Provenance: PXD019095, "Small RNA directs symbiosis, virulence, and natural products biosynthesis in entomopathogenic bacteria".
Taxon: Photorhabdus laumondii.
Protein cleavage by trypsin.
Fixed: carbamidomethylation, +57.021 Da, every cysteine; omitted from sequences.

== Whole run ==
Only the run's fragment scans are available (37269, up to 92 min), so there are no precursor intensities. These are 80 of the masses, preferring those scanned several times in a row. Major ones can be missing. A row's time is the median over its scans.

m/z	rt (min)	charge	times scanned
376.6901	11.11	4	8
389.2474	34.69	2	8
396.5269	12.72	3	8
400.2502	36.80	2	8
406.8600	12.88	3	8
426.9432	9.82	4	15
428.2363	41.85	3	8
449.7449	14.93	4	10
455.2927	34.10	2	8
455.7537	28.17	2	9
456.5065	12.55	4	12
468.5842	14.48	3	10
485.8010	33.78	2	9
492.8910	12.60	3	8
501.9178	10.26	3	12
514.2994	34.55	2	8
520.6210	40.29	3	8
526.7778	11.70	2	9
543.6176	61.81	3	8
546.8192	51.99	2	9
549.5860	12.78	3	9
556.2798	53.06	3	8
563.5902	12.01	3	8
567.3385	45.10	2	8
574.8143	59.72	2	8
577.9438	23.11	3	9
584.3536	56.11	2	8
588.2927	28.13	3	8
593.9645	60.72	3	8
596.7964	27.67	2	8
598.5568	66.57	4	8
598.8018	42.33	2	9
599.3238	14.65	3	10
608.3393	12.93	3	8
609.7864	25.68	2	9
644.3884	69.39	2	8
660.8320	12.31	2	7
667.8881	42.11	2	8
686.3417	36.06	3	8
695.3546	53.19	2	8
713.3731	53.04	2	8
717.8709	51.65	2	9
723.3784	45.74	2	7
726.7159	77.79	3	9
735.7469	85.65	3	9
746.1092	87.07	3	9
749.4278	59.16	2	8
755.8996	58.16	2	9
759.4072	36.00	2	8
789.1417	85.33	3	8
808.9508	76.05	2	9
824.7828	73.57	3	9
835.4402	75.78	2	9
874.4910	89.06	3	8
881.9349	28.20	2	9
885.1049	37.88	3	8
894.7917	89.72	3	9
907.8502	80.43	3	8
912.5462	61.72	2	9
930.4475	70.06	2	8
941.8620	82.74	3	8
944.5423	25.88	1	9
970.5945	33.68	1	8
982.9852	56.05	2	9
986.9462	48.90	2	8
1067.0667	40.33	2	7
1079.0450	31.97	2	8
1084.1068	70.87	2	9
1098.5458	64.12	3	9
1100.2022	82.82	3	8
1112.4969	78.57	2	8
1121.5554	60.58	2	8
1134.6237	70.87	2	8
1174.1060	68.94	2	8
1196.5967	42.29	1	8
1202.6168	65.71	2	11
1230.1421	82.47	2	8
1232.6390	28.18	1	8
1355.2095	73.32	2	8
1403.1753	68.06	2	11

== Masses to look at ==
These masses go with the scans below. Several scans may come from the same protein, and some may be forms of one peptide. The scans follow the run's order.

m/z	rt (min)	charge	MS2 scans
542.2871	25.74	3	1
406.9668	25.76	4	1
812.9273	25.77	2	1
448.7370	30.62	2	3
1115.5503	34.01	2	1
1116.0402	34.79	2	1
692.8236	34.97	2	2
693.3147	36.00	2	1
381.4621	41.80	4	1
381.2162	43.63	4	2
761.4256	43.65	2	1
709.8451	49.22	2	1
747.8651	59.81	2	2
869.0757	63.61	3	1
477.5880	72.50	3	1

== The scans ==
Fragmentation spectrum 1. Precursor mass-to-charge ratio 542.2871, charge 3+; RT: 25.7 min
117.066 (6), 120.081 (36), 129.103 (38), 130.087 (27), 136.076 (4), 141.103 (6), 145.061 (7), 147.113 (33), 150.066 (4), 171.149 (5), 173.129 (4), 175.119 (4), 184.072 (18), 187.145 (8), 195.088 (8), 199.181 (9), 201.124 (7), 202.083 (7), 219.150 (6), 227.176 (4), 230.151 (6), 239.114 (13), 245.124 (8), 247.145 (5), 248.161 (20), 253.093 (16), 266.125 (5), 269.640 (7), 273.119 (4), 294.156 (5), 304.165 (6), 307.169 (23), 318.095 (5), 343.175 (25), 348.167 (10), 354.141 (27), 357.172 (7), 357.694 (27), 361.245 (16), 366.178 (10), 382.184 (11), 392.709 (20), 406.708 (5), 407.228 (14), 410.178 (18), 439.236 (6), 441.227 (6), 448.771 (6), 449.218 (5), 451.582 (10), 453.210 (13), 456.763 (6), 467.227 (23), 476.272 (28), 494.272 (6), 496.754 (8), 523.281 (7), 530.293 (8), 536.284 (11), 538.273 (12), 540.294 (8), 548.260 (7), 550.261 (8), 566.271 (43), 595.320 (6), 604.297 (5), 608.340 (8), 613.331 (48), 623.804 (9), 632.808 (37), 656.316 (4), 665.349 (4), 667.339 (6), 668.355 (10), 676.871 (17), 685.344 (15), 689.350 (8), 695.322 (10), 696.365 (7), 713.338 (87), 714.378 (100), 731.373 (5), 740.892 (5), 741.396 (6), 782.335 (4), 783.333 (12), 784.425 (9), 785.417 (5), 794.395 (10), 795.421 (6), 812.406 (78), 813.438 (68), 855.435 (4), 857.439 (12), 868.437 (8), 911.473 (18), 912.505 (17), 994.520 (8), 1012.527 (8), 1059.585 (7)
First choice: GSGAHGVFVVTHDITK
P(correct): 99%
Source protein: Catalase (GPY51_13850, A0A6L9JQA5)
Fragment annotation:
m/z 147.113: y1
m/z 248.161: y2
m/z 361.245: y3
m/z 476.272: y4
m/z 613.331: y5
m/z 307.169: y5^2
m/z 714.378: y6
m/z 357.694: y6^2
m/z 407.228: y7^2
m/z 456.763: y8^2
m/z 1059.585: y9
m/z 530.293: y9^2
m/z 608.340: y11^2
m/z 676.871: y12^2
m/z 494.272: y14^3
m/z 523.281: y15^3
m/z 145.061: b2
m/z 202.083: b3
m/z 273.119: b4
m/z 410.178: b5
m/z 566.271: b7
m/z 713.338: b8
m/z 357.172: b8^2
m/z 812.406: b9
m/z 406.708: b9^2
m/z 911.473: b10
m/z 1012.527: b11
m/z 632.808: b13^2
m/z 689.350: b14^2
m/z 129.103: y1-H2O
m/z 130.087: y1-NH3
m/z 230.151: y2-H2O
m/z 595.320: y5-H2O
m/z 696.365: y6-H2O
m/z 668.355: y12-NH3^2
m/z 184.072: b3-H2O
m/z 548.260: b7-H2O
m/z 695.322: b8-H2O
m/z 348.167: b8-H2O^2
m/z 794.395: b9-H2O
m/z 994.520: b11-H2O
m/z 623.804: b13-H2O^2
m/z 117.066: a2
m/z 245.124: a4
m/z 382.184: a5
m/z 538.273: a7
m/z 685.344: a8
m/z 536.284: parent-H2O^3
m/z 173.129: VT-CO internal
m/z 195.088: HG internal
m/z 201.124: VT internal
m/z 219.150: VF-CO internal
m/z 239.114: TH internal
m/z 247.145: VF internal
m/z 253.093: HD internal
m/z 266.125: GAH internal
m/z 294.156: HGV internal
m/z 304.165: GVF internal
m/z 354.141: THD internal
m/z 366.178: HDI internal
m/z 441.227: HGVF internal
m/z 453.210: VTHD internal
m/z 467.227: THDI internal
m/z 120.081: F immonium

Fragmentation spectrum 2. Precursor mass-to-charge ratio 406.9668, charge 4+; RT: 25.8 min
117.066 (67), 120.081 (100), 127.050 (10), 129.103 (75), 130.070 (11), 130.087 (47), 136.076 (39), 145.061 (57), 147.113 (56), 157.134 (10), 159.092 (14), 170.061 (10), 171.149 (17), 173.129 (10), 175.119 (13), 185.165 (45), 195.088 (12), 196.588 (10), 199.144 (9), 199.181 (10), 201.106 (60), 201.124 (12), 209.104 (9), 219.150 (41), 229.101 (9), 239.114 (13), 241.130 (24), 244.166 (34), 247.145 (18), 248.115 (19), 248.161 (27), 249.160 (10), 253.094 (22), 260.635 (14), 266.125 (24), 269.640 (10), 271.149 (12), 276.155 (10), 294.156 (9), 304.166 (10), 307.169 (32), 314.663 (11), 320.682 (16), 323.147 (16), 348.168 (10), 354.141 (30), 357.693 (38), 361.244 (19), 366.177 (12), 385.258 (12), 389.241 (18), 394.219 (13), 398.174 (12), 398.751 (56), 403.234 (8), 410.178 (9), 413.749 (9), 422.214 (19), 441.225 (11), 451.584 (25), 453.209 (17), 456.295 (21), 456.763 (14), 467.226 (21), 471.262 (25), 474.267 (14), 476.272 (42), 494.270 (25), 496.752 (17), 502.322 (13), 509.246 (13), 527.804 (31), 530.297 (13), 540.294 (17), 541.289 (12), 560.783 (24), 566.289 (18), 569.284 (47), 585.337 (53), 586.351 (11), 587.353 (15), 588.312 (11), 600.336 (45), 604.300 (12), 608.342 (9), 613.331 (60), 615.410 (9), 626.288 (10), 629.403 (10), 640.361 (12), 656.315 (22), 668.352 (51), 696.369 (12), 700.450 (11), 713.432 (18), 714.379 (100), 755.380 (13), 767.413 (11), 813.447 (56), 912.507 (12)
Same neutral mass as scan 1, in a different charge state and at about the same time. Recurring here: that scan's y5, y5^2, y6, y6^2, y8^2, y9^2, y11^2 and y14^3.
First choice: GSGAHGVFVVTHDITK
P(correct): 99%
Source protein: Catalase (GPY51_13850, A0A6L9JQA5)
Fragment annotation:
m/z 147.113: y1
m/z 248.161: y2
m/z 361.244: y3
m/z 476.272: y4
m/z 613.331: y5
m/z 307.169: y5^2
m/z 714.379: y6
m/z 357.693: y6^2
m/z 813.447: y7
m/z 456.763: y8^2
m/z 530.297: y9^2
m/z 608.342: y11^2
m/z 451.584: y12^3
m/z 494.270: y14^3
m/z 145.061: b2
m/z 410.178: b5
m/z 129.103: y1-H2O
m/z 130.087: y1-NH3
m/z 696.369: y6-H2O
m/z 668.352: y12-NH3^2
m/z 127.050: b2-H2O
m/z 196.588: b5-H2O^2
m/z 348.168: b8-H2O^2
m/z 117.066: a2
m/z 171.149: VV-CO internal
m/z 173.129: VT-CO internal
m/z 195.088: HG internal
m/z 199.144: VV internal
m/z 201.124: VT internal
m/z 209.104: AH internal
m/z 219.150: VF-CO internal
m/z 239.114: TH internal
m/z 247.145: VF internal
m/z 253.094: HD internal
m/z 266.125: GAH internal
m/z 294.156: HGV internal
m/z 304.166: GVF internal
m/z 323.147: GAHG internal
m/z 354.141: THD internal
m/z 366.177: HDI internal
m/z 403.234: GVFV internal
m/z 441.225: HGVF internal
m/z 453.209: VTHD internal
m/z 467.226: THDI internal
m/z 120.081: F immonium
m/z 249.160: y2 M+1

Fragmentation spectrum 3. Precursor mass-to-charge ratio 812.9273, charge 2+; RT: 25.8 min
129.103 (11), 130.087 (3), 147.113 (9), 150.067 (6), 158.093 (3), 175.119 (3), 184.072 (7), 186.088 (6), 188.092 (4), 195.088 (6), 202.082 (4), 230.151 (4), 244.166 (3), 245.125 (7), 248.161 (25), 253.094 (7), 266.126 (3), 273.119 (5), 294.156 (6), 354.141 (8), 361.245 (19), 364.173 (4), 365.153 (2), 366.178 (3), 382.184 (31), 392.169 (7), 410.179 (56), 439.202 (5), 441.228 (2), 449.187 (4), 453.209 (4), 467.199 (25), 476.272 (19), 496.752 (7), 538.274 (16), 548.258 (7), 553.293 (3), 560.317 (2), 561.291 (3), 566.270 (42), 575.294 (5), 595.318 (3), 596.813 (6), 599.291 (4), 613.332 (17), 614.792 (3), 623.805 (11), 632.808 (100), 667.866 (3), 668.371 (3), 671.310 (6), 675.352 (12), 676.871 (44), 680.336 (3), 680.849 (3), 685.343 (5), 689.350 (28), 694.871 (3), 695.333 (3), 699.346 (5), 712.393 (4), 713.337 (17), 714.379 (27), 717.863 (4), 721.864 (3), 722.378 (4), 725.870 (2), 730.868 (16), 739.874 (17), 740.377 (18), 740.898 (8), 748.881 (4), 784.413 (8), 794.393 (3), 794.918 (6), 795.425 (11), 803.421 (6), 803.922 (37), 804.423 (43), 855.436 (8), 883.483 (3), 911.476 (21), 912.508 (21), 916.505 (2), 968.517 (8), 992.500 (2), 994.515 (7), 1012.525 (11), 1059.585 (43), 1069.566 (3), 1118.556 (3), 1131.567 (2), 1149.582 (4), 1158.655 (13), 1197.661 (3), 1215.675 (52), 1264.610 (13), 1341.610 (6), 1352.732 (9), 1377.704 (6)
Same neutral mass as scan 1, in a different charge state and at about the same time. Recurring here: that scan's y1, y2, y3, y4, y5, y6, y9 and y12^2.
First choice: GSGAHGVFVVTHDITK
P(correct): 99%
Source protein: Catalase (GPY51_13850, A0A6L9JQA5)
Fragment annotation:
m/z 147.113: y1
m/z 248.161: y2
m/z 361.245: y3
m/z 476.272: y4
m/z 613.332: y5
m/z 714.379: y6
m/z 912.508: y8
m/z 1059.585: y9
m/z 1158.655: y10
m/z 1215.675: y11
m/z 1352.732: y12
m/z 676.871: y12^2
m/z 712.393: y13^2
m/z 740.898: y14^2
m/z 784.413: y15^2
m/z 202.082: b3
m/z 273.119: b4
m/z 410.179: b5
m/z 467.199: b6
m/z 566.270: b7
m/z 713.337: b8
m/z 911.476: b10
m/z 1012.525: b11
m/z 1149.582: b12
m/z 575.294: b12^2
m/z 1264.610: b13
m/z 632.808: b13^2
m/z 1377.704: b14
m/z 689.350: b14^2
m/z 739.874: b15^2
m/z 129.103: y1-H2O
m/z 130.087: y1-NH3
m/z 230.151: y2-H2O
m/z 595.318: y5-H2O
m/z 1197.661: y11-H2O
m/z 667.866: y12-H2O^2
m/z 184.072: b3-H2O
m/z 392.169: b5-H2O
m/z 449.187: b6-H2O
m/z 548.258: b7-H2O
m/z 695.333: b8-H2O
m/z 794.393: b9-H2O
m/z 994.515: b11-H2O
m/z 1131.567: b12-H2O
m/z 623.805: b13-H2O^2
m/z 730.868: b15-H2O^2
m/z 245.125: a4
m/z 382.184: a5
m/z 439.202: a6
m/z 538.274: a7
m/z 685.343: a8
m/z 883.483: a10
m/z 803.922: parent-H2O^2
m/z 195.088: HG internal
m/z 253.094: HD internal
m/z 266.126: GAH internal
m/z 294.156: HGV internal
m/z 354.141: THD internal
m/z 366.178: HDI internal
m/z 441.228: HGVF internal
m/z 453.209: VTHD internal
m/z 668.371: y12-H2O^2 M+1
m/z 740.377: b15^2 M+1
m/z 804.423: parent-H2O^2 M+1

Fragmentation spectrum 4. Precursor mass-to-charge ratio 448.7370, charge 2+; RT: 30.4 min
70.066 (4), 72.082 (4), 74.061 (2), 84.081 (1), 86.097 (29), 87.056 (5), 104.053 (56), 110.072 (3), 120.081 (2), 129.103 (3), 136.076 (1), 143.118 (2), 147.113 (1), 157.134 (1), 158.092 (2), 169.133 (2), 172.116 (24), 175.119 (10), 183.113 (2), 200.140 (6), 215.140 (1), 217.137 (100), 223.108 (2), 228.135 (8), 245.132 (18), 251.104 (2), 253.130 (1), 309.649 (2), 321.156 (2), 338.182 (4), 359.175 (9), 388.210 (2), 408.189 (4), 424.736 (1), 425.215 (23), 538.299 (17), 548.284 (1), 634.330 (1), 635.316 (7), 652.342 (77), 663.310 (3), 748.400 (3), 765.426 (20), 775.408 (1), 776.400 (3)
First choice: MLNISYR
P(correct): 99%
Source protein: Helix-turn-helix transcriptional regulator (GPY51_20120, A0A6L9JP11)
Fragment annotation:
m/z 175.119: y1
m/z 338.182: y2
m/z 425.215: y3
m/z 538.299: y4
m/z 652.342: y5
m/z 765.426: y6
m/z 245.132: b2
m/z 359.175: b3
m/z 158.092: y1-NH3
m/z 321.156: y2-NH3
m/z 408.189: y3-NH3
m/z 634.330: y5-H2O
m/z 635.316: y5-NH3
m/z 748.400: y6-NH3
m/z 217.137: a2
m/z 200.140: LN-CO internal
m/z 223.108: SY-CO internal
m/z 228.135: LN internal
m/z 251.104: SY internal
m/z 86.097: L/I immonium
m/z 87.056: N immonium
m/z 104.053: M immonium
m/z 136.076: Y immonium

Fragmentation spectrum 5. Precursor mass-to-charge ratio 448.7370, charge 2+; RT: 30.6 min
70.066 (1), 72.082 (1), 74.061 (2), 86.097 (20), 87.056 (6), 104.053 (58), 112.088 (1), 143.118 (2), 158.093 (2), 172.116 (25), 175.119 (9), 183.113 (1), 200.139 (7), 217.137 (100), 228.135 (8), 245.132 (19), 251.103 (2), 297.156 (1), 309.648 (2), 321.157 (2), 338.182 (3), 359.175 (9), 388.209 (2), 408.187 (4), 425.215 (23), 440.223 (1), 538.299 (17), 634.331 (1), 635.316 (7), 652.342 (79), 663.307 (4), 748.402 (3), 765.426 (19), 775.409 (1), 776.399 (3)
The same precursor as scan 4 and at about the same time. Recurring here: that scan's b2, b3, y1, y2, y3, y4, y5 and y6.
First choice: MLNISYR
P(correct): 99%
Source protein: Helix-turn-helix transcriptional regulator (GPY51_20120, A0A6L9JP11)
Fragment annotation:
m/z 175.119: y1
m/z 338.182: y2
m/z 425.215: y3
m/z 538.299: y4
m/z 652.342: y5
m/z 765.426: y6
m/z 245.132: b2
m/z 359.175: b3
m/z 158.093: y1-NH3
m/z 321.157: y2-NH3
m/z 408.187: y3-NH3
m/z 634.331: y5-H2O
m/z 635.316: y5-NH3
m/z 748.402: y6-NH3
m/z 217.137: a2
m/z 440.223: parent-NH3^2
m/z 200.139: LN-CO internal
m/z 228.135: LN internal
m/z 251.103: SY internal
m/z 86.097: L/I immonium
m/z 87.056: N immonium
m/z 104.053: M immonium
m/z 112.088: R-NH3 immonium

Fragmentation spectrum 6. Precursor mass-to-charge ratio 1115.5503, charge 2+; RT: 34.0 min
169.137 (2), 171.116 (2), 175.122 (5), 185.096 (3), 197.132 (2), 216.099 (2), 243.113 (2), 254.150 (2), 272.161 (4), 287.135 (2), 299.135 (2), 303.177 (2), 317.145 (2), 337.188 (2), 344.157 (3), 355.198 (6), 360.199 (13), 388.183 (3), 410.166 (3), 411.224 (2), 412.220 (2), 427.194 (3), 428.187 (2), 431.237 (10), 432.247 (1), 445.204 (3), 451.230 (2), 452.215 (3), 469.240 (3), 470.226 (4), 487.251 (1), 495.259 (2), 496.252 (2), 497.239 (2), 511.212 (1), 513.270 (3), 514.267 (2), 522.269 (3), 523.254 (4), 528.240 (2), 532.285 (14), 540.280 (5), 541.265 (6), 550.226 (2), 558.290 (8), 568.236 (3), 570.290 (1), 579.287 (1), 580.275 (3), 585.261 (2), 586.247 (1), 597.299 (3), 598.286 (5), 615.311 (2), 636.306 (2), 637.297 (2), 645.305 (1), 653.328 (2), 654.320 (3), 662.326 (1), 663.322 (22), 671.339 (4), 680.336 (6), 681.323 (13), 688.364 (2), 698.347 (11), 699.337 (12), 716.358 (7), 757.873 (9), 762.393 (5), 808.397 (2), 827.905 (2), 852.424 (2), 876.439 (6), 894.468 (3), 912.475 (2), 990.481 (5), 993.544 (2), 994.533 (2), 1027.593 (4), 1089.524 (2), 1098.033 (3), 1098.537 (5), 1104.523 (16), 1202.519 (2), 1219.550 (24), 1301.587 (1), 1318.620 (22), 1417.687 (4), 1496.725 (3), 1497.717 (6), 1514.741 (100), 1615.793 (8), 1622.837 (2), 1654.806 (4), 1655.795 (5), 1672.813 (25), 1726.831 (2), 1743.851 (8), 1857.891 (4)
First choice: GLTTNAGTPVVDNNNVMTAGQR
P(correct): 99%
Source protein: Catalase (GPY51_13850, A0A6L9JQA5)
Fragment annotation:
m/z 303.177: y2
m/z 360.199: y3
m/z 431.237: y4
m/z 532.285: y5
m/z 663.322: y6
m/z 762.393: y7
m/z 876.439: y8
m/z 990.481: y9
m/z 1104.523: y10
m/z 1219.550: y11
m/z 1318.620: y12
m/z 1417.687: y13
m/z 1514.741: y14
m/z 757.873: y14^2
m/z 1615.793: y15
m/z 808.397: y15^2
m/z 1672.813: y16
m/z 1743.851: y17
m/z 1857.891: y18
m/z 272.161: b3
m/z 487.251: b5
m/z 558.290: b6
m/z 615.311: b7
m/z 716.358: b8
m/z 912.475: b10
m/z 1202.519: y11-NH3
m/z 1301.587: y12-NH3
m/z 1496.725: y14-H2O
m/z 1497.717: y14-NH3
m/z 1654.806: y16-H2O
m/z 1655.795: y16-NH3
m/z 827.905: y16-H2O^2
m/z 1726.831: y17-NH3
m/z 254.150: b3-H2O
m/z 355.198: b4-H2O
m/z 469.240: b5-H2O
m/z 470.226: b5-NH3
m/z 540.280: b6-H2O
m/z 541.265: b6-NH3
m/z 597.299: b7-H2O
m/z 598.286: b7-NH3
m/z 698.347: b8-H2O
m/z 699.337: b8-NH3
m/z 894.468: b10-H2O
m/z 993.544: b11-H2O
m/z 688.364: a8
m/z 169.137: PV-CO internal
m/z 197.132: PV internal
m/z 216.099: TN internal
m/z 243.113: NAG internal
m/z 287.135: TNA internal
m/z 299.135: TTN-H2O internal
m/z 317.145: TTN internal
m/z 344.157: TNAG internal
m/z 388.183: TTNA internal
m/z 411.224: PVVD internal
m/z 432.247: y4 M+1
m/z 994.533: b11-H2O M+1

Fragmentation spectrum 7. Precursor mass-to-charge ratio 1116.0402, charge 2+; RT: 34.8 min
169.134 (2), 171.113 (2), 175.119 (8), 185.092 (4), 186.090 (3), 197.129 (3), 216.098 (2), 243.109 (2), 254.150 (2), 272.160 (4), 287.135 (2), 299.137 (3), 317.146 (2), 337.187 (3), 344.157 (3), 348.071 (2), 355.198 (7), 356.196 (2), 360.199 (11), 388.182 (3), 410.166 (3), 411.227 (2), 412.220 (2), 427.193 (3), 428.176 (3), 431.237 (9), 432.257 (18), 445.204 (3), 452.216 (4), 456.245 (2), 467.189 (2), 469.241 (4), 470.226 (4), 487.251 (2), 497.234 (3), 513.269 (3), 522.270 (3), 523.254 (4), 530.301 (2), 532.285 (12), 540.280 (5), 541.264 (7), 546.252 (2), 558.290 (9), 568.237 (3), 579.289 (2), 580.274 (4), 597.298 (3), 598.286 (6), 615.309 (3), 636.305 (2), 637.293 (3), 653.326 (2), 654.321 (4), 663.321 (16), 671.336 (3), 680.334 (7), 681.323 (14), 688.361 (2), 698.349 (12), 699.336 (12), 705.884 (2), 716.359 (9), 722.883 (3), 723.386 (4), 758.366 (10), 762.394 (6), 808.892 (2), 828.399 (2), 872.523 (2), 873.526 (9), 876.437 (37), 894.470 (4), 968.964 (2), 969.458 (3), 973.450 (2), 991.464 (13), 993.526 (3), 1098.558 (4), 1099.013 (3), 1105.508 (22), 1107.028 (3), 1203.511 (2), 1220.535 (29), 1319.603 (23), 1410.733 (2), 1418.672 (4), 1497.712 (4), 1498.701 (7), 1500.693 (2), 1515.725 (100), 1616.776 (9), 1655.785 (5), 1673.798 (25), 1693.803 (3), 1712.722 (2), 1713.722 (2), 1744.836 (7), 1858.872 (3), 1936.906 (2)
Relative to scan 6, the neutral mass is about 0.98 Da heavier. The peaks in common include that scan's b7, b8, y3, y4, y5, y6, y7 and y8. Moved by the same mass: scan 6's y9 to 991.464, y10 to 1105.508, y11 to 1220.535, y12 to 1319.603, y13 to 1418.672.
First choice: GLTTNAGTPVVDNN(+0.98)NVMTAGQR
P(correct): 95%
Source protein: Catalase (GPY51_13850, A0A6L9JQA5)
Fragment annotation:
m/z 175.119: y1
m/z 360.199: y3
m/z 431.237: y4
m/z 532.285: y5
m/z 663.321: y6
m/z 762.394: y7
m/z 876.437: y8
m/z 991.464: y9
m/z 1105.508: y10
m/z 1220.535: y11
m/z 1319.603: y12
m/z 1418.672: y13
m/z 1515.725: y14
m/z 758.366: y14^2
m/z 1616.776: y15
m/z 808.892: y15^2
m/z 1673.798: y16
m/z 1744.836: y17
m/z 1858.872: y18
m/z 171.113: b2
m/z 272.160: b3
m/z 487.251: b5
m/z 558.290: b6
m/z 615.309: b7
m/z 716.359: b8
m/z 973.450: y9-H2O
m/z 1203.511: y11-NH3
m/z 1497.712: y14-H2O
m/z 1498.701: y14-NH3
m/z 1655.785: y16-H2O
m/z 828.399: y16-H2O^2
m/z 254.150: b3-H2O
m/z 355.198: b4-H2O
m/z 469.241: b5-H2O
m/z 470.226: b5-NH3
m/z 540.280: b6-H2O
m/z 541.264: b6-NH3
m/z 597.298: b7-H2O
m/z 598.286: b7-NH3
m/z 698.349: b8-H2O
m/z 699.336: b8-NH3
m/z 894.470: b10-H2O
m/z 530.301: a6
m/z 688.361: a8
m/z 1107.028: parent-H2O^2
m/z 169.134: PV-CO internal
m/z 186.090: NA internal
m/z 197.129: PV internal
m/z 216.098: TN internal
m/z 243.109: NAG internal
m/z 287.135: TNA internal
m/z 299.137: TTN-H2O internal
m/z 317.146: TTN internal
m/z 344.157: TNAG internal
m/z 388.182: TTNA internal
m/z 411.227: PVVD internal
m/z 356.196: b4-H2O M+1

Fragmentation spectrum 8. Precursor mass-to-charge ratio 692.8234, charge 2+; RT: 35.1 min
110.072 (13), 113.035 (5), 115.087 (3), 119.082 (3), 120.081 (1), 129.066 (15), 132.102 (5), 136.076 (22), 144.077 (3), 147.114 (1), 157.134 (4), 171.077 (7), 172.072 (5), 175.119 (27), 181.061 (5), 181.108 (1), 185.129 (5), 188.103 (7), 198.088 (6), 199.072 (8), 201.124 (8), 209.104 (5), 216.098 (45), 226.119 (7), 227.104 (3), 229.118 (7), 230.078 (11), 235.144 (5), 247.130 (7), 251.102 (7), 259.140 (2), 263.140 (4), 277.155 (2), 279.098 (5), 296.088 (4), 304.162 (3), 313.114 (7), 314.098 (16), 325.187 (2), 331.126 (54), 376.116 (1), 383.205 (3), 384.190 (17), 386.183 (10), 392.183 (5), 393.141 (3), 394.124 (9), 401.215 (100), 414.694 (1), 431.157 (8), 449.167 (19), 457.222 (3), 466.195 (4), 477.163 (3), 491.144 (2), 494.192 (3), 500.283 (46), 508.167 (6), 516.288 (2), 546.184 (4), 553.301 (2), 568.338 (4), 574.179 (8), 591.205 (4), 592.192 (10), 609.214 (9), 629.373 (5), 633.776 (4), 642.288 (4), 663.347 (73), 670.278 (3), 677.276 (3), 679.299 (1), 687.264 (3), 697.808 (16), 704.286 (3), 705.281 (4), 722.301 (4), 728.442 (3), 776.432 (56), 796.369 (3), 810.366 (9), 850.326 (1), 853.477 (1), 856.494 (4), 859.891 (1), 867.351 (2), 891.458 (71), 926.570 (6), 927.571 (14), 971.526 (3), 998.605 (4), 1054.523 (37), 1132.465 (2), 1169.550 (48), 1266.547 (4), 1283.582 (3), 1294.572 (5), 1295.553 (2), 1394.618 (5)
First choice: TNDYDLYVPER
P(correct): 99%
Source protein: Helix-turn-helix transcriptional regulator (GPY51_20120, A0A6L9JP11)
Fragment annotation:
m/z 175.119: y1
m/z 304.162: y2
m/z 401.215: y3
m/z 500.283: y4
m/z 663.347: y5
m/z 776.432: y6
m/z 891.458: y7
m/z 1054.523: y8
m/z 1169.550: y9
m/z 1283.582: y10
m/z 216.098: b2
m/z 331.126: b3
m/z 494.192: b4
m/z 609.214: b5
m/z 722.301: b6
m/z 383.205: y3-H2O
m/z 384.190: y3-NH3
m/z 198.088: b2-H2O
m/z 199.072: b2-NH3
m/z 313.114: b3-H2O
m/z 314.098: b3-NH3
m/z 477.163: b4-NH3
m/z 591.205: b5-H2O
m/z 592.192: b5-NH3
m/z 704.286: b6-H2O
m/z 705.281: b6-NH3
m/z 867.351: b7-H2O
m/z 188.103: a2
m/z 466.195: a4
m/z 201.124: DL-CO internal
m/z 227.104: PE internal
m/z 229.118: DL internal
m/z 230.078: ND internal
m/z 235.144: YV-CO internal
m/z 251.102: DY-CO internal
m/z 263.140: YV internal
m/z 277.155: LY internal
m/z 279.098: DY internal
m/z 392.183: YDL internal
m/z 393.141: NDY internal
m/z 394.124: DYD internal
m/z 508.167: NDYD internal
m/z 136.076: Y immonium

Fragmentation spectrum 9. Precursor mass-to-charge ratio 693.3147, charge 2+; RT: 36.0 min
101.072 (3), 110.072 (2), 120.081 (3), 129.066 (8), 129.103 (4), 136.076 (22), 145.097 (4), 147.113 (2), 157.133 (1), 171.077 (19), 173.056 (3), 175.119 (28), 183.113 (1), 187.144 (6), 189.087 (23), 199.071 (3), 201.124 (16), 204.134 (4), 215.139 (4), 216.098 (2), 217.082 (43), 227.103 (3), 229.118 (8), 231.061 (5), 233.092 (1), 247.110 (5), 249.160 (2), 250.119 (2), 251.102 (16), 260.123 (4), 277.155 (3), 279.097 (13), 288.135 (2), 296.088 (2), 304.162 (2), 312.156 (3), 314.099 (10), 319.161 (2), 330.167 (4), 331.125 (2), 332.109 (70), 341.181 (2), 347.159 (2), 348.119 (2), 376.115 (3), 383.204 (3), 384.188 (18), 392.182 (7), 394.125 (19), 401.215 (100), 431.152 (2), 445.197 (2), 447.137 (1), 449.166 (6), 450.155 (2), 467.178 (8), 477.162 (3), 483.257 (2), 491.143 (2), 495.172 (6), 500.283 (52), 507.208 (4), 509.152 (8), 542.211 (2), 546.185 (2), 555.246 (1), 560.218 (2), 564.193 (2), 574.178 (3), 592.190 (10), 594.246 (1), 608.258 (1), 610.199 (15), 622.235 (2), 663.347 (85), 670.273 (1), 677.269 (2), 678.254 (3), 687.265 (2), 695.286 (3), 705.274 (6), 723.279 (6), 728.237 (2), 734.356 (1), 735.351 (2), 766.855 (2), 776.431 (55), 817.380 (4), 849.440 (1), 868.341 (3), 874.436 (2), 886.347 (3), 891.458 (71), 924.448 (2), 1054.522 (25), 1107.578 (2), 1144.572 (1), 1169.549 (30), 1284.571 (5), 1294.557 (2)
Relative to scan 8, the neutral mass is about 0.98 Da heavier. Recurring here: that scan's y2, y3, y4, y5, y6, y7, y8 and y9. Moved by the same mass: scan 8's b2 to 217.082, b3 to 332.109, b4 to 495.172, b5 to 610.199, b6 to 723.279.
First choice: TN(+0.98)DYDLYVPER
P(correct): 99%
Source protein: Helix-turn-helix transcriptional regulator (GPY51_20120, A0A6L9JP11)
Fragment annotation:
m/z 175.119: y1
m/z 304.162: y2
m/z 401.215: y3
m/z 500.283: y4
m/z 663.347: y5
m/z 776.431: y6
m/z 891.458: y7
m/z 1054.522: y8
m/z 1169.549: y9
m/z 1284.571: y10
m/z 217.082: b2
m/z 332.109: b3
m/z 495.172: b4
m/z 610.199: b5
m/z 723.279: b6
m/z 886.347: b7
m/z 383.204: y3-H2O
m/z 384.188: y3-NH3
m/z 483.257: y4-NH3
m/z 874.436: y7-NH3
m/z 199.071: b2-H2O
m/z 314.099: b3-H2O
m/z 477.162: b4-H2O
m/z 592.190: b5-H2O
m/z 705.274: b6-H2O
m/z 868.341: b7-H2O
m/z 189.087: a2
m/z 467.178: a4
m/z 695.286: a6
m/z 201.124: DL-CO internal
m/z 227.103: PE internal
m/z 229.118: DL internal
m/z 231.061: N(+0.98)D internal
m/z 249.160: LY-CO internal
m/z 251.102: DY-CO internal
m/z 277.155: LY internal
m/z 279.097: DY internal
m/z 392.182: YDL internal
m/z 394.125: N(+0.98)DY internal
m/z 507.208: DYDL internal
m/z 509.152: N(+0.98)DYD internal
m/z 555.246: YDLY internal
m/z 136.076: Y immonium

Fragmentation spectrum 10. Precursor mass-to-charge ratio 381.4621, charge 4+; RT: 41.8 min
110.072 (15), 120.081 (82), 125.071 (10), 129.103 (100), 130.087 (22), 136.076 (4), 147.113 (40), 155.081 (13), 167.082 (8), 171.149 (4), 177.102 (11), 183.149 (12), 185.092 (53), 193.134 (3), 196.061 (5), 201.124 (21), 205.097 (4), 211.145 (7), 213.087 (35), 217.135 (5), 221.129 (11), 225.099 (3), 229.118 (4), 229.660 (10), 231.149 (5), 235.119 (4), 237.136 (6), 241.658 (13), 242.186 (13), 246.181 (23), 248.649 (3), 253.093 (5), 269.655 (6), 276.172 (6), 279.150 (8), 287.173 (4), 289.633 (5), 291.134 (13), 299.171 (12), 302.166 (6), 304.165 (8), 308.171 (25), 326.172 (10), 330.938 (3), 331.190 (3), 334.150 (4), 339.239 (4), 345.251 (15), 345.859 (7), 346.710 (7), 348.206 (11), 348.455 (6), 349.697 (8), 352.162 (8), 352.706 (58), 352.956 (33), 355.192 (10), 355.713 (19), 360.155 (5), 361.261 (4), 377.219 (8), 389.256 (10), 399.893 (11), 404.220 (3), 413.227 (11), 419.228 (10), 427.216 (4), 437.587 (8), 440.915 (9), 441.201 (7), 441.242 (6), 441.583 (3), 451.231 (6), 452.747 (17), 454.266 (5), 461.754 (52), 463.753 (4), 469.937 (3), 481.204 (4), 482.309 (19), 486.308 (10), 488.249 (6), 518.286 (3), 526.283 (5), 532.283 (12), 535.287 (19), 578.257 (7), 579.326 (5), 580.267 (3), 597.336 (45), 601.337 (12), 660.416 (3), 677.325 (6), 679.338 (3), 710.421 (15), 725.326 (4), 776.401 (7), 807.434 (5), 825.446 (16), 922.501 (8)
First choice: DPLKFPDLN(+0.98)HVVK
P(correct): 99%
Source protein: Catalase (GPY51_13850, A0A6L9JQA5)
Fragment annotation:
m/z 147.113: y1
m/z 246.181: y2
m/z 345.251: y3
m/z 482.309: y4
m/z 241.658: y4^2
m/z 597.336: y5
m/z 299.171: y5^2
m/z 710.421: y6
m/z 355.713: y6^2
m/z 825.446: y7
m/z 413.227: y7^2
m/z 922.501: y8
m/z 461.754: y8^2
m/z 308.171: y8^3
m/z 535.287: y9^2
m/z 399.893: y10^3
m/z 437.587: y11^3
m/z 469.937: y12^3
m/z 352.706: y12^4
m/z 213.087: b2
m/z 326.172: b3
m/z 454.266: b4
m/z 601.337: b5
m/z 349.697: b6^2
m/z 463.753: b8^2
m/z 129.103: y1-H2O
m/z 130.087: y1-NH3
m/z 807.434: y7-H2O
m/z 404.220: y7-H2O^2
m/z 452.747: y8-H2O^2
m/z 526.283: y9-H2O^2
m/z 185.092: a2
m/z 183.149: PL-CO internal
m/z 201.124: DL-CO internal
m/z 211.145: PL internal
m/z 225.099: N(+0.98)H-CO internal
m/z 229.118: DL internal
m/z 237.136: HV internal
m/z 242.186: LK internal
m/z 253.093: N(+0.98)H internal
m/z 276.172: KF internal
m/z 339.239: PLK internal
m/z 352.162: N(+0.98)HV internal
m/z 360.155: FPD internal
m/z 389.256: LKF internal
m/z 441.201: PDLN(+0.98) internal
m/z 451.231: N(+0.98)HVV internal
m/z 481.204: DLN(+0.98)H internal
m/z 486.308: PLKF internal
m/z 488.249: KFPD internal
m/z 578.257: PDLN(+0.98)H internal
m/z 677.325: PDLN(+0.98)HV internal
m/z 110.072: H immonium
m/z 120.081: F immonium
m/z 352.956: y12^4 M+1

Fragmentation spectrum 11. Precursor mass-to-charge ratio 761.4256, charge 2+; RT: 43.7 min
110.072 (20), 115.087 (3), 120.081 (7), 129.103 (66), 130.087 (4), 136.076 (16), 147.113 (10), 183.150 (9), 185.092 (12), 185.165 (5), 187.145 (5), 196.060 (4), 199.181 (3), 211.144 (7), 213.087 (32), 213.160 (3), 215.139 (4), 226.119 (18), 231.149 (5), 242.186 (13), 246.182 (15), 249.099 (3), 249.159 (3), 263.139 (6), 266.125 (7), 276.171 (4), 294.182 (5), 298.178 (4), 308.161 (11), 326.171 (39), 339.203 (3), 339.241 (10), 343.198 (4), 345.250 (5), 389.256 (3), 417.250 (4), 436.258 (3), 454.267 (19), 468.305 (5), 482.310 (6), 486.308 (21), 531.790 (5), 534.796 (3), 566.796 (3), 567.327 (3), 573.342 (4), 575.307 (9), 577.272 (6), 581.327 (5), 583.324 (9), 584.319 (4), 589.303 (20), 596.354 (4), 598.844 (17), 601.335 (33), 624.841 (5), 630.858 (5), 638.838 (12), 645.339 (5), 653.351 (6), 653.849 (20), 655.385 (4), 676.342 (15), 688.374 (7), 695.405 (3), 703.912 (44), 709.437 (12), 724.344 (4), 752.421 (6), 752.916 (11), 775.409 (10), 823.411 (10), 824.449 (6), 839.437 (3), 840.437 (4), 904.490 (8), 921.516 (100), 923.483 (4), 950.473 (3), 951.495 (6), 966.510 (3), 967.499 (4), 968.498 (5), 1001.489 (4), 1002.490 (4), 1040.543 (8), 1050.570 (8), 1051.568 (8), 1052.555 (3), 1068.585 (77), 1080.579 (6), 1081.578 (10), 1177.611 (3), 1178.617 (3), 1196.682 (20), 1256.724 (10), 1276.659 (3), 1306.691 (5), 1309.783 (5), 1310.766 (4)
Compared with scan 10, this peptide measures about 0.98 Da lighter. Recurring here: scan 10's b2, b3, b4, b5, y1, y2, y3 and y4. Shifted by that mass, divided by the ion's charge: that scan's y5 to 596.354, y6 to 709.437, y8 to 921.516, y9^2 to 534.796.
First choice: DPLKFPDLNHVVK
P(correct): 99%
Source protein: Catalase (GPY51_13850, A0A6L9JQA5)
Fragment annotation:
m/z 147.113: y1
m/z 246.182: y2
m/z 345.250: y3
m/z 482.310: y4
m/z 596.354: y5
m/z 709.437: y6
m/z 921.516: y8
m/z 1068.585: y9
m/z 534.796: y9^2
m/z 1196.682: y10
m/z 598.844: y10^2
m/z 655.385: y11^2
m/z 703.912: y12^2
m/z 213.087: b2
m/z 326.171: b3
m/z 454.267: b4
m/z 601.335: b5
m/z 1040.543: b9
m/z 1177.611: b10
m/z 589.303: b10^2
m/z 1276.659: b11
m/z 638.838: b11^2
m/z 688.374: b12^2
m/z 129.103: y1-H2O
m/z 130.087: y1-NH3
m/z 904.490: y8-NH3
m/z 1050.570: y9-H2O
m/z 1051.568: y9-NH3
m/z 695.405: y12-NH3^2
m/z 308.161: b3-H2O
m/z 436.258: b4-H2O
m/z 583.324: b5-H2O
m/z 185.092: a2
m/z 298.178: a3
m/z 573.342: a5
m/z 752.421: parent-H2O^2
m/z 752.916: parent-NH3^2
m/z 183.150: PL-CO internal
m/z 211.144: PL internal
m/z 242.186: LK internal
m/z 276.171: KF internal
m/z 339.241: PLK internal
m/z 389.256: LKF internal
m/z 486.308: PLKF internal
m/z 577.272: PDLNH internal
m/z 676.342: PDLNHV internal
m/z 110.072: H immonium
m/z 120.081: F immonium
m/z 584.319: b5-H2O M+1
m/z 1052.555: y9-NH3 M+1
m/z 1178.617: b10 M+1

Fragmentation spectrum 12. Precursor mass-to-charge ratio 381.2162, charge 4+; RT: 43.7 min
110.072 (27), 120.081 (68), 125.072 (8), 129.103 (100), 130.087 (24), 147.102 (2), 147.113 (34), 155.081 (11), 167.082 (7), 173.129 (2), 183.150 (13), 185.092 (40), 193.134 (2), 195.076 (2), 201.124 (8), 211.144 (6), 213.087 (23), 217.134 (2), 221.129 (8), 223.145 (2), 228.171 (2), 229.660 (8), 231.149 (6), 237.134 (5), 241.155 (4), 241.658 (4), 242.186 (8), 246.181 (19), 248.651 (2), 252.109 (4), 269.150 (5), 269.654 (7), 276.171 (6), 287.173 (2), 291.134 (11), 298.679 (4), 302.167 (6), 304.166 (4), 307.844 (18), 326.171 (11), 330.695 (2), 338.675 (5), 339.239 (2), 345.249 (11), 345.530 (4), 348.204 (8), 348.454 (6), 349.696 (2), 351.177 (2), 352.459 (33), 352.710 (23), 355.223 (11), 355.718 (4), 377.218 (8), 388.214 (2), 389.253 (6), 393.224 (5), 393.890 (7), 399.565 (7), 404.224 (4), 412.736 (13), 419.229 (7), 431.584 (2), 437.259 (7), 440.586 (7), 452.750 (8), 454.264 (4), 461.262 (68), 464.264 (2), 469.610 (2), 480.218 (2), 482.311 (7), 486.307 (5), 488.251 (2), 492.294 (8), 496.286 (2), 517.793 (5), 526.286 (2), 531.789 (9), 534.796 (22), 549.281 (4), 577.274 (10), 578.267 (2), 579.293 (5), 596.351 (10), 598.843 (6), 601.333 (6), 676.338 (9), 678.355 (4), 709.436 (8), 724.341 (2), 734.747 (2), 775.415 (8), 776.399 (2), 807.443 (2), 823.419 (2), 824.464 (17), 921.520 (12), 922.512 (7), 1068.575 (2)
Same neutral mass as scan 11, at another charge and at about the same time. The peaks in common include scan 11's y3, y4, y5, y6, y8, y9, y9^2 and y10^2.
First choice: DPLKFPDLNHVVK
P(correct): 99%
Source protein: Catalase (GPY51_13850, A0A6L9JQA5)
Fragment annotation:
m/z 147.113: y1
m/z 246.181: y2
m/z 345.249: y3
m/z 173.129: y3^2
m/z 482.311: y4
m/z 241.658: y4^2
m/z 596.351: y5
m/z 298.679: y5^2
m/z 709.436: y6
m/z 355.223: y6^2
m/z 824.464: y7
m/z 412.736: y7^2
m/z 921.520: y8
m/z 461.262: y8^2
m/z 307.844: y8^3
m/z 1068.575: y9
m/z 534.796: y9^2
m/z 598.843: y10^2
m/z 399.565: y10^3
m/z 437.259: y11^3
m/z 469.610: y12^3
m/z 352.459: y12^4
m/z 213.087: b2
m/z 326.171: b3
m/z 454.264: b4
m/z 601.333: b5
m/z 349.696: b6^2
m/z 129.103: y1-H2O
m/z 130.087: y1-NH3
m/z 228.171: y2-H2O
m/z 807.443: y7-NH3
m/z 404.224: y7-NH3^2
m/z 452.750: y8-NH3^2
m/z 526.286: y9-NH3^2
m/z 195.076: b2-H2O
m/z 185.092: a2
m/z 183.150: PL-CO internal
m/z 211.144: PL internal
m/z 237.134: HV internal
m/z 242.186: LK internal
m/z 252.109: NH internal
m/z 276.171: KF internal
m/z 339.239: PLK internal
m/z 351.177: NHV internal
m/z 389.253: LKF internal
m/z 464.264: LNHV internal
m/z 480.218: DLNH internal
m/z 486.307: PLKF internal
m/z 488.251: KFPD internal
m/z 577.274: PDLNH internal
m/z 676.338: PDLNHV internal
m/z 110.072: H immonium
m/z 120.081: F immonium
m/z 352.710: y12^4 M+1
m/z 355.718: y6^2 M+1
m/z 578.267: PDLNH internal M+1
m/z 922.512: y8 M+1

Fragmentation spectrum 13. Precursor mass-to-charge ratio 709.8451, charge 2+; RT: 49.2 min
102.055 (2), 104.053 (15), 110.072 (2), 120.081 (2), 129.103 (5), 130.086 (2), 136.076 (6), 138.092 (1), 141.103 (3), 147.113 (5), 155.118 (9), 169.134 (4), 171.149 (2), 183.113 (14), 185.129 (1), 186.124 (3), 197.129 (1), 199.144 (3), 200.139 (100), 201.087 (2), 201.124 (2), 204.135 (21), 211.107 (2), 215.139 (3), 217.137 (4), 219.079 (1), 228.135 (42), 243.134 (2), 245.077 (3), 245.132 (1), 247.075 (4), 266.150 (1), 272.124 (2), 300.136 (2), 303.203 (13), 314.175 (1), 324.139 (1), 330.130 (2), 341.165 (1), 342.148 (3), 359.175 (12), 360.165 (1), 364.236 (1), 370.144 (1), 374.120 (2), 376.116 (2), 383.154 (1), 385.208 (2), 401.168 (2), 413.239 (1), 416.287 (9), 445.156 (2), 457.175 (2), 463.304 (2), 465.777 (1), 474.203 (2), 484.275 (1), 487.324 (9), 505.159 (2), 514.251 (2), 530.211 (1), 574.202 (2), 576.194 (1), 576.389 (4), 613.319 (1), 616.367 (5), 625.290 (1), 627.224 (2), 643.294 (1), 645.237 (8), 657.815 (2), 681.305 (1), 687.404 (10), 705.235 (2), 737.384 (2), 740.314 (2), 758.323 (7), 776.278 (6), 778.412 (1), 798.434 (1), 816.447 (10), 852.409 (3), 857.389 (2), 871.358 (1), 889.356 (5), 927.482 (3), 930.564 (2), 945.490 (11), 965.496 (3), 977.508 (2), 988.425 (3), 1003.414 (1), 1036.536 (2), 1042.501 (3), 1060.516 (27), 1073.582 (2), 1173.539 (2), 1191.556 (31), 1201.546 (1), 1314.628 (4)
First choice: NLMDEEAEALVGK
P(correct): 99%
Source protein: Catalase (GPY51_13850, A0A6L9JQA5)
Fragment annotation:
m/z 147.113: y1
m/z 204.135: y2
m/z 303.203: y3
m/z 416.287: y4
m/z 487.324: y5
m/z 616.367: y6
m/z 687.404: y7
m/z 816.447: y8
m/z 945.490: y9
m/z 1060.516: y10
m/z 1191.556: y11
m/z 228.135: b2
m/z 359.175: b3
m/z 474.203: b4
m/z 1003.414: b9
m/z 129.103: y1-H2O
m/z 130.086: y1-NH3
m/z 186.124: y2-H2O
m/z 798.434: y8-H2O
m/z 927.482: y9-H2O
m/z 1042.501: y10-H2O
m/z 1173.539: y11-H2O
m/z 211.107: b2-NH3
m/z 341.165: b3-H2O
m/z 342.148: b3-NH3
m/z 457.175: b4-NH3
m/z 200.139: a2
m/z 185.129: AL internal
m/z 201.087: EA internal
m/z 217.137: LM-CO internal
m/z 219.079: MD-CO internal
m/z 245.077: DE internal
m/z 245.132: LM internal
m/z 247.075: MD internal
m/z 272.124: AEA internal
m/z 314.175: EAL internal
m/z 330.130: EEA internal
m/z 360.165: LMD internal
m/z 374.120: DEE internal
m/z 376.116: MDE internal
m/z 385.208: AEAL internal
m/z 401.168: EAEA internal
m/z 413.239: EALV internal
m/z 445.156: DEEA internal
m/z 505.159: MDEE internal
m/z 102.055: E immonium
m/z 104.053: M immonium

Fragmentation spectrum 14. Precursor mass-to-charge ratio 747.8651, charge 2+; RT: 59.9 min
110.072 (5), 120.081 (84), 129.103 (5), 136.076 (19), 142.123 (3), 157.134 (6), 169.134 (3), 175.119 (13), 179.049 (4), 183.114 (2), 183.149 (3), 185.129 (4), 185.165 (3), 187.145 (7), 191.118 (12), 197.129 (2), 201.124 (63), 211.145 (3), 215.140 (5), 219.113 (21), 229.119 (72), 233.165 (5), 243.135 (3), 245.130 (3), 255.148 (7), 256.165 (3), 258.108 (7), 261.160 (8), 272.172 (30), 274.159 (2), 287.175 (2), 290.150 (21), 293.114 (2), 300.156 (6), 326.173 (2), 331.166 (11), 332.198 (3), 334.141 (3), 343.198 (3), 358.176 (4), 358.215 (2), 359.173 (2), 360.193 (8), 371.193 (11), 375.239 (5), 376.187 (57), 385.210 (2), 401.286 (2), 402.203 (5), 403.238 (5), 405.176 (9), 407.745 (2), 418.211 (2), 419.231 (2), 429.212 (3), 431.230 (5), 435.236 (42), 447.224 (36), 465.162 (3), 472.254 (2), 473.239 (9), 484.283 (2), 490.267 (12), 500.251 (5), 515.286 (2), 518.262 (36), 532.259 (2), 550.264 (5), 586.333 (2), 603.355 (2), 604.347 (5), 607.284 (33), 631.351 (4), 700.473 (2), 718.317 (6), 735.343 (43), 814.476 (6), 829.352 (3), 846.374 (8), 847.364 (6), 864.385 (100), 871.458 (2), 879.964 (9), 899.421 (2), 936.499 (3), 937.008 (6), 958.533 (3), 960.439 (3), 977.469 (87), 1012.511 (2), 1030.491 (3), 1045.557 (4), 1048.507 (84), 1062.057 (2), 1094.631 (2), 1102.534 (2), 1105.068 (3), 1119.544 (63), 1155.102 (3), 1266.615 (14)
First choice: DLFAAIEQGDYPR
P(correct): 99%
Source protein: Catalase (GPY51_13850, A0A6L9JQA5)
Fragment annotation:
m/z 175.119: y1
m/z 272.172: y2
m/z 435.236: y3
m/z 550.264: y4
m/z 607.284: y5
m/z 735.343: y6
m/z 864.385: y7
m/z 977.469: y8
m/z 1048.507: y9
m/z 1119.544: y10
m/z 1266.615: y11
m/z 229.119: b2
m/z 376.187: b3
m/z 447.224: b4
m/z 518.262: b5
m/z 631.351: b6
m/z 255.148: y2-NH3
m/z 418.211: y3-NH3
m/z 532.259: y4-H2O
m/z 718.317: y6-NH3
m/z 359.173: y6-H2O^2
m/z 846.374: y7-H2O
m/z 847.364: y7-NH3
m/z 960.439: y8-NH3
m/z 1030.491: y9-H2O
m/z 358.176: b3-H2O
m/z 429.212: b4-H2O
m/z 500.251: b5-H2O
m/z 201.124: a2
m/z 419.231: a4
m/z 490.267: a5
m/z 603.355: a6
m/z 157.134: AI-CO internal
m/z 185.129: AI internal
m/z 191.118: FA-CO internal
m/z 215.140: IE-CO internal
m/z 219.113: FA internal
m/z 233.165: LF-CO internal
m/z 243.135: IE internal
m/z 256.165: AAI internal
m/z 258.108: EQ internal
m/z 261.160: LF internal
m/z 290.150: FAA internal
m/z 332.198: LFA internal
m/z 371.193: IEQ internal
m/z 385.210: AAIE internal
m/z 403.238: LFAA internal
m/z 120.081: F immonium
m/z 136.076: Y immonium
Probably co-isolated: GGTFSEDYGVAISGSPLSGLTAR (3+, m/z 748.04): y6 604.347, y8 814.476, y10 958.533, y11 1045.557

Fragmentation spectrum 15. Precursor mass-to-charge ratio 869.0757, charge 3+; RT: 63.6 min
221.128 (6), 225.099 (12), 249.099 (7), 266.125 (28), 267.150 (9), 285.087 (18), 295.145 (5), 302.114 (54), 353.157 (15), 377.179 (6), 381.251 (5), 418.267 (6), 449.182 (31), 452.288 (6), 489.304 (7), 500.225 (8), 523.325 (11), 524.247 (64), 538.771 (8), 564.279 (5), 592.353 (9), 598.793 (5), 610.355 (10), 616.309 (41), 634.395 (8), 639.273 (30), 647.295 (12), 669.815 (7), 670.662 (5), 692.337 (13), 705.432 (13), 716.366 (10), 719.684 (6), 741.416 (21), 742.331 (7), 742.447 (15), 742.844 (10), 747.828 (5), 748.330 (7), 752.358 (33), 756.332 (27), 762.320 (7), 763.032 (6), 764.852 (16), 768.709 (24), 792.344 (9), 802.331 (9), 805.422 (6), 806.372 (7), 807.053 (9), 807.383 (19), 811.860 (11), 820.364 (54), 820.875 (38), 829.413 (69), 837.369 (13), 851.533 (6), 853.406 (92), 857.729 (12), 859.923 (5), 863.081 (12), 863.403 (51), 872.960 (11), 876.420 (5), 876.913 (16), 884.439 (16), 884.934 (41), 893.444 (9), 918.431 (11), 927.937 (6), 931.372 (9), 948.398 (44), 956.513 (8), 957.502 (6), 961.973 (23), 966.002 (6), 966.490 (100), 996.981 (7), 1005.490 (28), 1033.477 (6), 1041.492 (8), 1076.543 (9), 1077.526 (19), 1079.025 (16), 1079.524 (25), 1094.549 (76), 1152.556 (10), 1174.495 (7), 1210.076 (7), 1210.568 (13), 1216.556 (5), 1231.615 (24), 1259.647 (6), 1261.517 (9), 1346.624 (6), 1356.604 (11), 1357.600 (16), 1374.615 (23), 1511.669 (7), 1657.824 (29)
First choice: WDFFSHQPESLHQLTIDFSDR
P(correct): 99%
Source protein: Catalase (GPY51_13850, A0A6L9JQA5)
Fragment annotation:
m/z 377.179: y3
m/z 524.247: y4
m/z 639.273: y5
m/z 752.358: y6
m/z 853.406: y7
m/z 966.490: y8
m/z 1094.549: y9
m/z 1231.615: y10
m/z 616.309: y10^2
m/z 716.366: y12^2
m/z 1657.824: y14
m/z 829.413: y14^2
m/z 893.444: y15^2
m/z 961.973: y16^2
m/z 1005.490: y17^2
m/z 1079.025: y18^2
m/z 719.684: y18^3
m/z 1152.556: y19^2
m/z 768.709: y19^3
m/z 1210.076: y20^2
m/z 807.053: y20^3
m/z 302.114: b2
m/z 449.182: b3
m/z 948.398: b7
m/z 1174.495: b9
m/z 1261.517: b10
m/z 1374.615: b11
m/z 1511.669: b12
m/z 876.913: b14^2
m/z 1041.492: b17^2
m/z 1076.543: y9-H2O
m/z 1077.526: y9-NH3
m/z 538.771: y9-H2O^2
m/z 884.439: y15-H2O^2
m/z 884.934: y15-NH3^2
m/z 996.981: y17-NH3^2
m/z 802.331: b6-H2O
m/z 931.372: b7-NH3
m/z 1356.604: b11-H2O
m/z 747.828: b12-NH3^2
m/z 811.860: b13-NH3^2
m/z 918.431: b15-H2O^2
m/z 1346.624: a11
m/z 863.081: parent-H2O^3
m/z 863.403: parent-NH3^3
m/z 225.099: SH internal
m/z 266.125: HQ internal
m/z 267.150: FF-CO internal
m/z 295.145: FF internal
m/z 353.157: SHQ internal
m/z 500.225: FSHQ internal
m/z 564.279: PESLH internal
m/z 692.337: PESLHQ internal
m/z 748.330: b12-NH3^2 M+1
m/z 807.383: y20^3 M+1
m/z 1079.524: y18^2 M+1
m/z 1210.568: y20^2 M+1
m/z 1357.600: b11-H2O M+1

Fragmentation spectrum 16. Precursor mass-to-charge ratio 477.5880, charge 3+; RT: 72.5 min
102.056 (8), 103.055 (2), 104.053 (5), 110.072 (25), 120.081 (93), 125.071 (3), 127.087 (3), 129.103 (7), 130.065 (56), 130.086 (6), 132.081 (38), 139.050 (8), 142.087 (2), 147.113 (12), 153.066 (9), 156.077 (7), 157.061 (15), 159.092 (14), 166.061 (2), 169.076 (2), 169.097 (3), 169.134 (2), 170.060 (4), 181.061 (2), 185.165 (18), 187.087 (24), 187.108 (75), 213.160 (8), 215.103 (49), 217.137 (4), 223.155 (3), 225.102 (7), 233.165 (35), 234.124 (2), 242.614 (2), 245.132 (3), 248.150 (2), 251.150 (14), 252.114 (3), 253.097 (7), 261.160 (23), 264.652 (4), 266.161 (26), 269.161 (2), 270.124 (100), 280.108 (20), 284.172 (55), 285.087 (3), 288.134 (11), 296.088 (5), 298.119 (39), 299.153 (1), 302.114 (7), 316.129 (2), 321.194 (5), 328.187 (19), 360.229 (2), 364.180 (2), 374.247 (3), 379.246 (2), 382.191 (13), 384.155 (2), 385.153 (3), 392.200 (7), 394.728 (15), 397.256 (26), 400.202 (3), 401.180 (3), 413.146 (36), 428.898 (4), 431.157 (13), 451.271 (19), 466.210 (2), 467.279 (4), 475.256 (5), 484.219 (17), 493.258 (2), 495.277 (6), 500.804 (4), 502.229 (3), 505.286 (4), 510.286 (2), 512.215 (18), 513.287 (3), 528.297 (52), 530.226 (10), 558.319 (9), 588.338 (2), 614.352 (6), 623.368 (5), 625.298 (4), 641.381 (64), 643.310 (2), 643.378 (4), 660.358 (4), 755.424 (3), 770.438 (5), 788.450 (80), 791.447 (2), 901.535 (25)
First choice: EWDVIFLMLHK
P(correct): 99%
Source protein: Helix-turn-helix transcriptional regulator (GPY51_20120, A0A6L9JP11)
Fragment annotation:
m/z 147.113: y1
m/z 284.172: y2
m/z 397.256: y3
m/z 528.297: y4
m/z 264.652: y4^2
m/z 641.381: y5
m/z 321.194: y5^2
m/z 788.450: y6
m/z 394.728: y6^2
m/z 901.535: y7
m/z 451.271: y7^2
m/z 500.804: y8^2
m/z 558.319: y9^2
m/z 316.129: b2
m/z 431.157: b3
m/z 530.226: b4
m/z 643.310: b5
m/z 129.103: y1-H2O
m/z 130.086: y1-NH3
m/z 266.161: y2-H2O
m/z 379.246: y3-H2O
m/z 510.286: y4-H2O
m/z 298.119: b2-H2O
m/z 413.146: b3-H2O
m/z 512.215: b4-H2O
m/z 625.298: b5-H2O
m/z 102.056: a1
m/z 288.134: a2
m/z 502.229: a4
m/z 185.165: VI-CO internal
m/z 187.108: DV-CO internal
m/z 213.160: VI internal
m/z 215.103: DV internal
m/z 217.137: LM-CO internal
m/z 223.155: LH-CO internal
m/z 233.165: IF-CO internal
m/z 245.132: LM internal
m/z 251.150: LH internal
m/z 261.160: IF internal
m/z 302.114: WD internal
m/z 328.187: DVI internal
m/z 360.229: VIF internal
m/z 374.247: IFL internal
m/z 382.191: MLH internal
m/z 392.200: FLM internal
m/z 401.180: WDV internal
m/z 475.256: DVIF internal
m/z 495.277: LMLH internal
m/z 505.286: IFLM internal
m/z 104.053: M immonium
m/z 110.072: H immonium
m/z 120.081: F immonium
m/z 159.092: W immonium

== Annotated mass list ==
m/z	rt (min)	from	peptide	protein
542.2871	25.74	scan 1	GSGAHGVFVVTHDITK	Catalase (A0A6L9JQA5)
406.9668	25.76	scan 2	GSGAHGVFVVTHDITK	Catalase (A0A6L9JQA5)
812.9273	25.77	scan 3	GSGAHGVFVVTHDITK	Catalase (A0A6L9JQA5)
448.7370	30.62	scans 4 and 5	MLNISYR	Helix-turn-helix transcriptional regulator (A0A6L9JP11)
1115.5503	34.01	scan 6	GLTTNAGTPVVDNNNVMTAGQR	Catalase (A0A6L9JQA5)
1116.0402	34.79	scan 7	GLTTNAGTPVVDNN(+0.98)NVMTAGQR	Catalase (A0A6L9JQA5)
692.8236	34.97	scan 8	TNDYDLYVPER	Helix-turn-helix transcriptional regulator (A0A6L9JP11)
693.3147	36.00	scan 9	TN(+0.98)DYDLYVPER	Helix-turn-helix transcriptional regulator (A0A6L9JP11)
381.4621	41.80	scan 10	DPLKFPDLN(+0.98)HVVK	Catalase (A0A6L9JQA5)
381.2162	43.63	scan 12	DPLKFPDLNHVVK	Catalase (A0A6L9JQA5)
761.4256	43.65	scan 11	DPLKFPDLNHVVK	Catalase (A0A6L9JQA5)
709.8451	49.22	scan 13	NLMDEEAEALVGK	Catalase (A0A6L9JQA5)
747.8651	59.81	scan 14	DLFAAIEQGDYPR	Catalase (A0A6L9JQA5)
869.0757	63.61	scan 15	WDFFSHQPESLHQLTIDFSDR	Catalase (A0A6L9JQA5)
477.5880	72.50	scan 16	EWDVIFLMLHK	Helix-turn-helix transcriptional regulator (A0A6L9JP11)

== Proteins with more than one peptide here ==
- Scans 1, 2, 3, 6, 7, 10, 11, 12, 13, 14 and 15: 6 peptides of Catalase (GPY51_13850, A0A6L9JQA5). These scans cover residues 5-26, 57-72, 136-148, 162-182, 223-235 and 243-255 of its 480 residues.
- Scans 4, 5, 8, 9 and 16: 3 peptides of Helix-turn-helix transcriptional regulator (GPY51_20120, A0A6L9JP11). These scans cover residues 156-166, 175-181 and 208-218 of its 228 residues.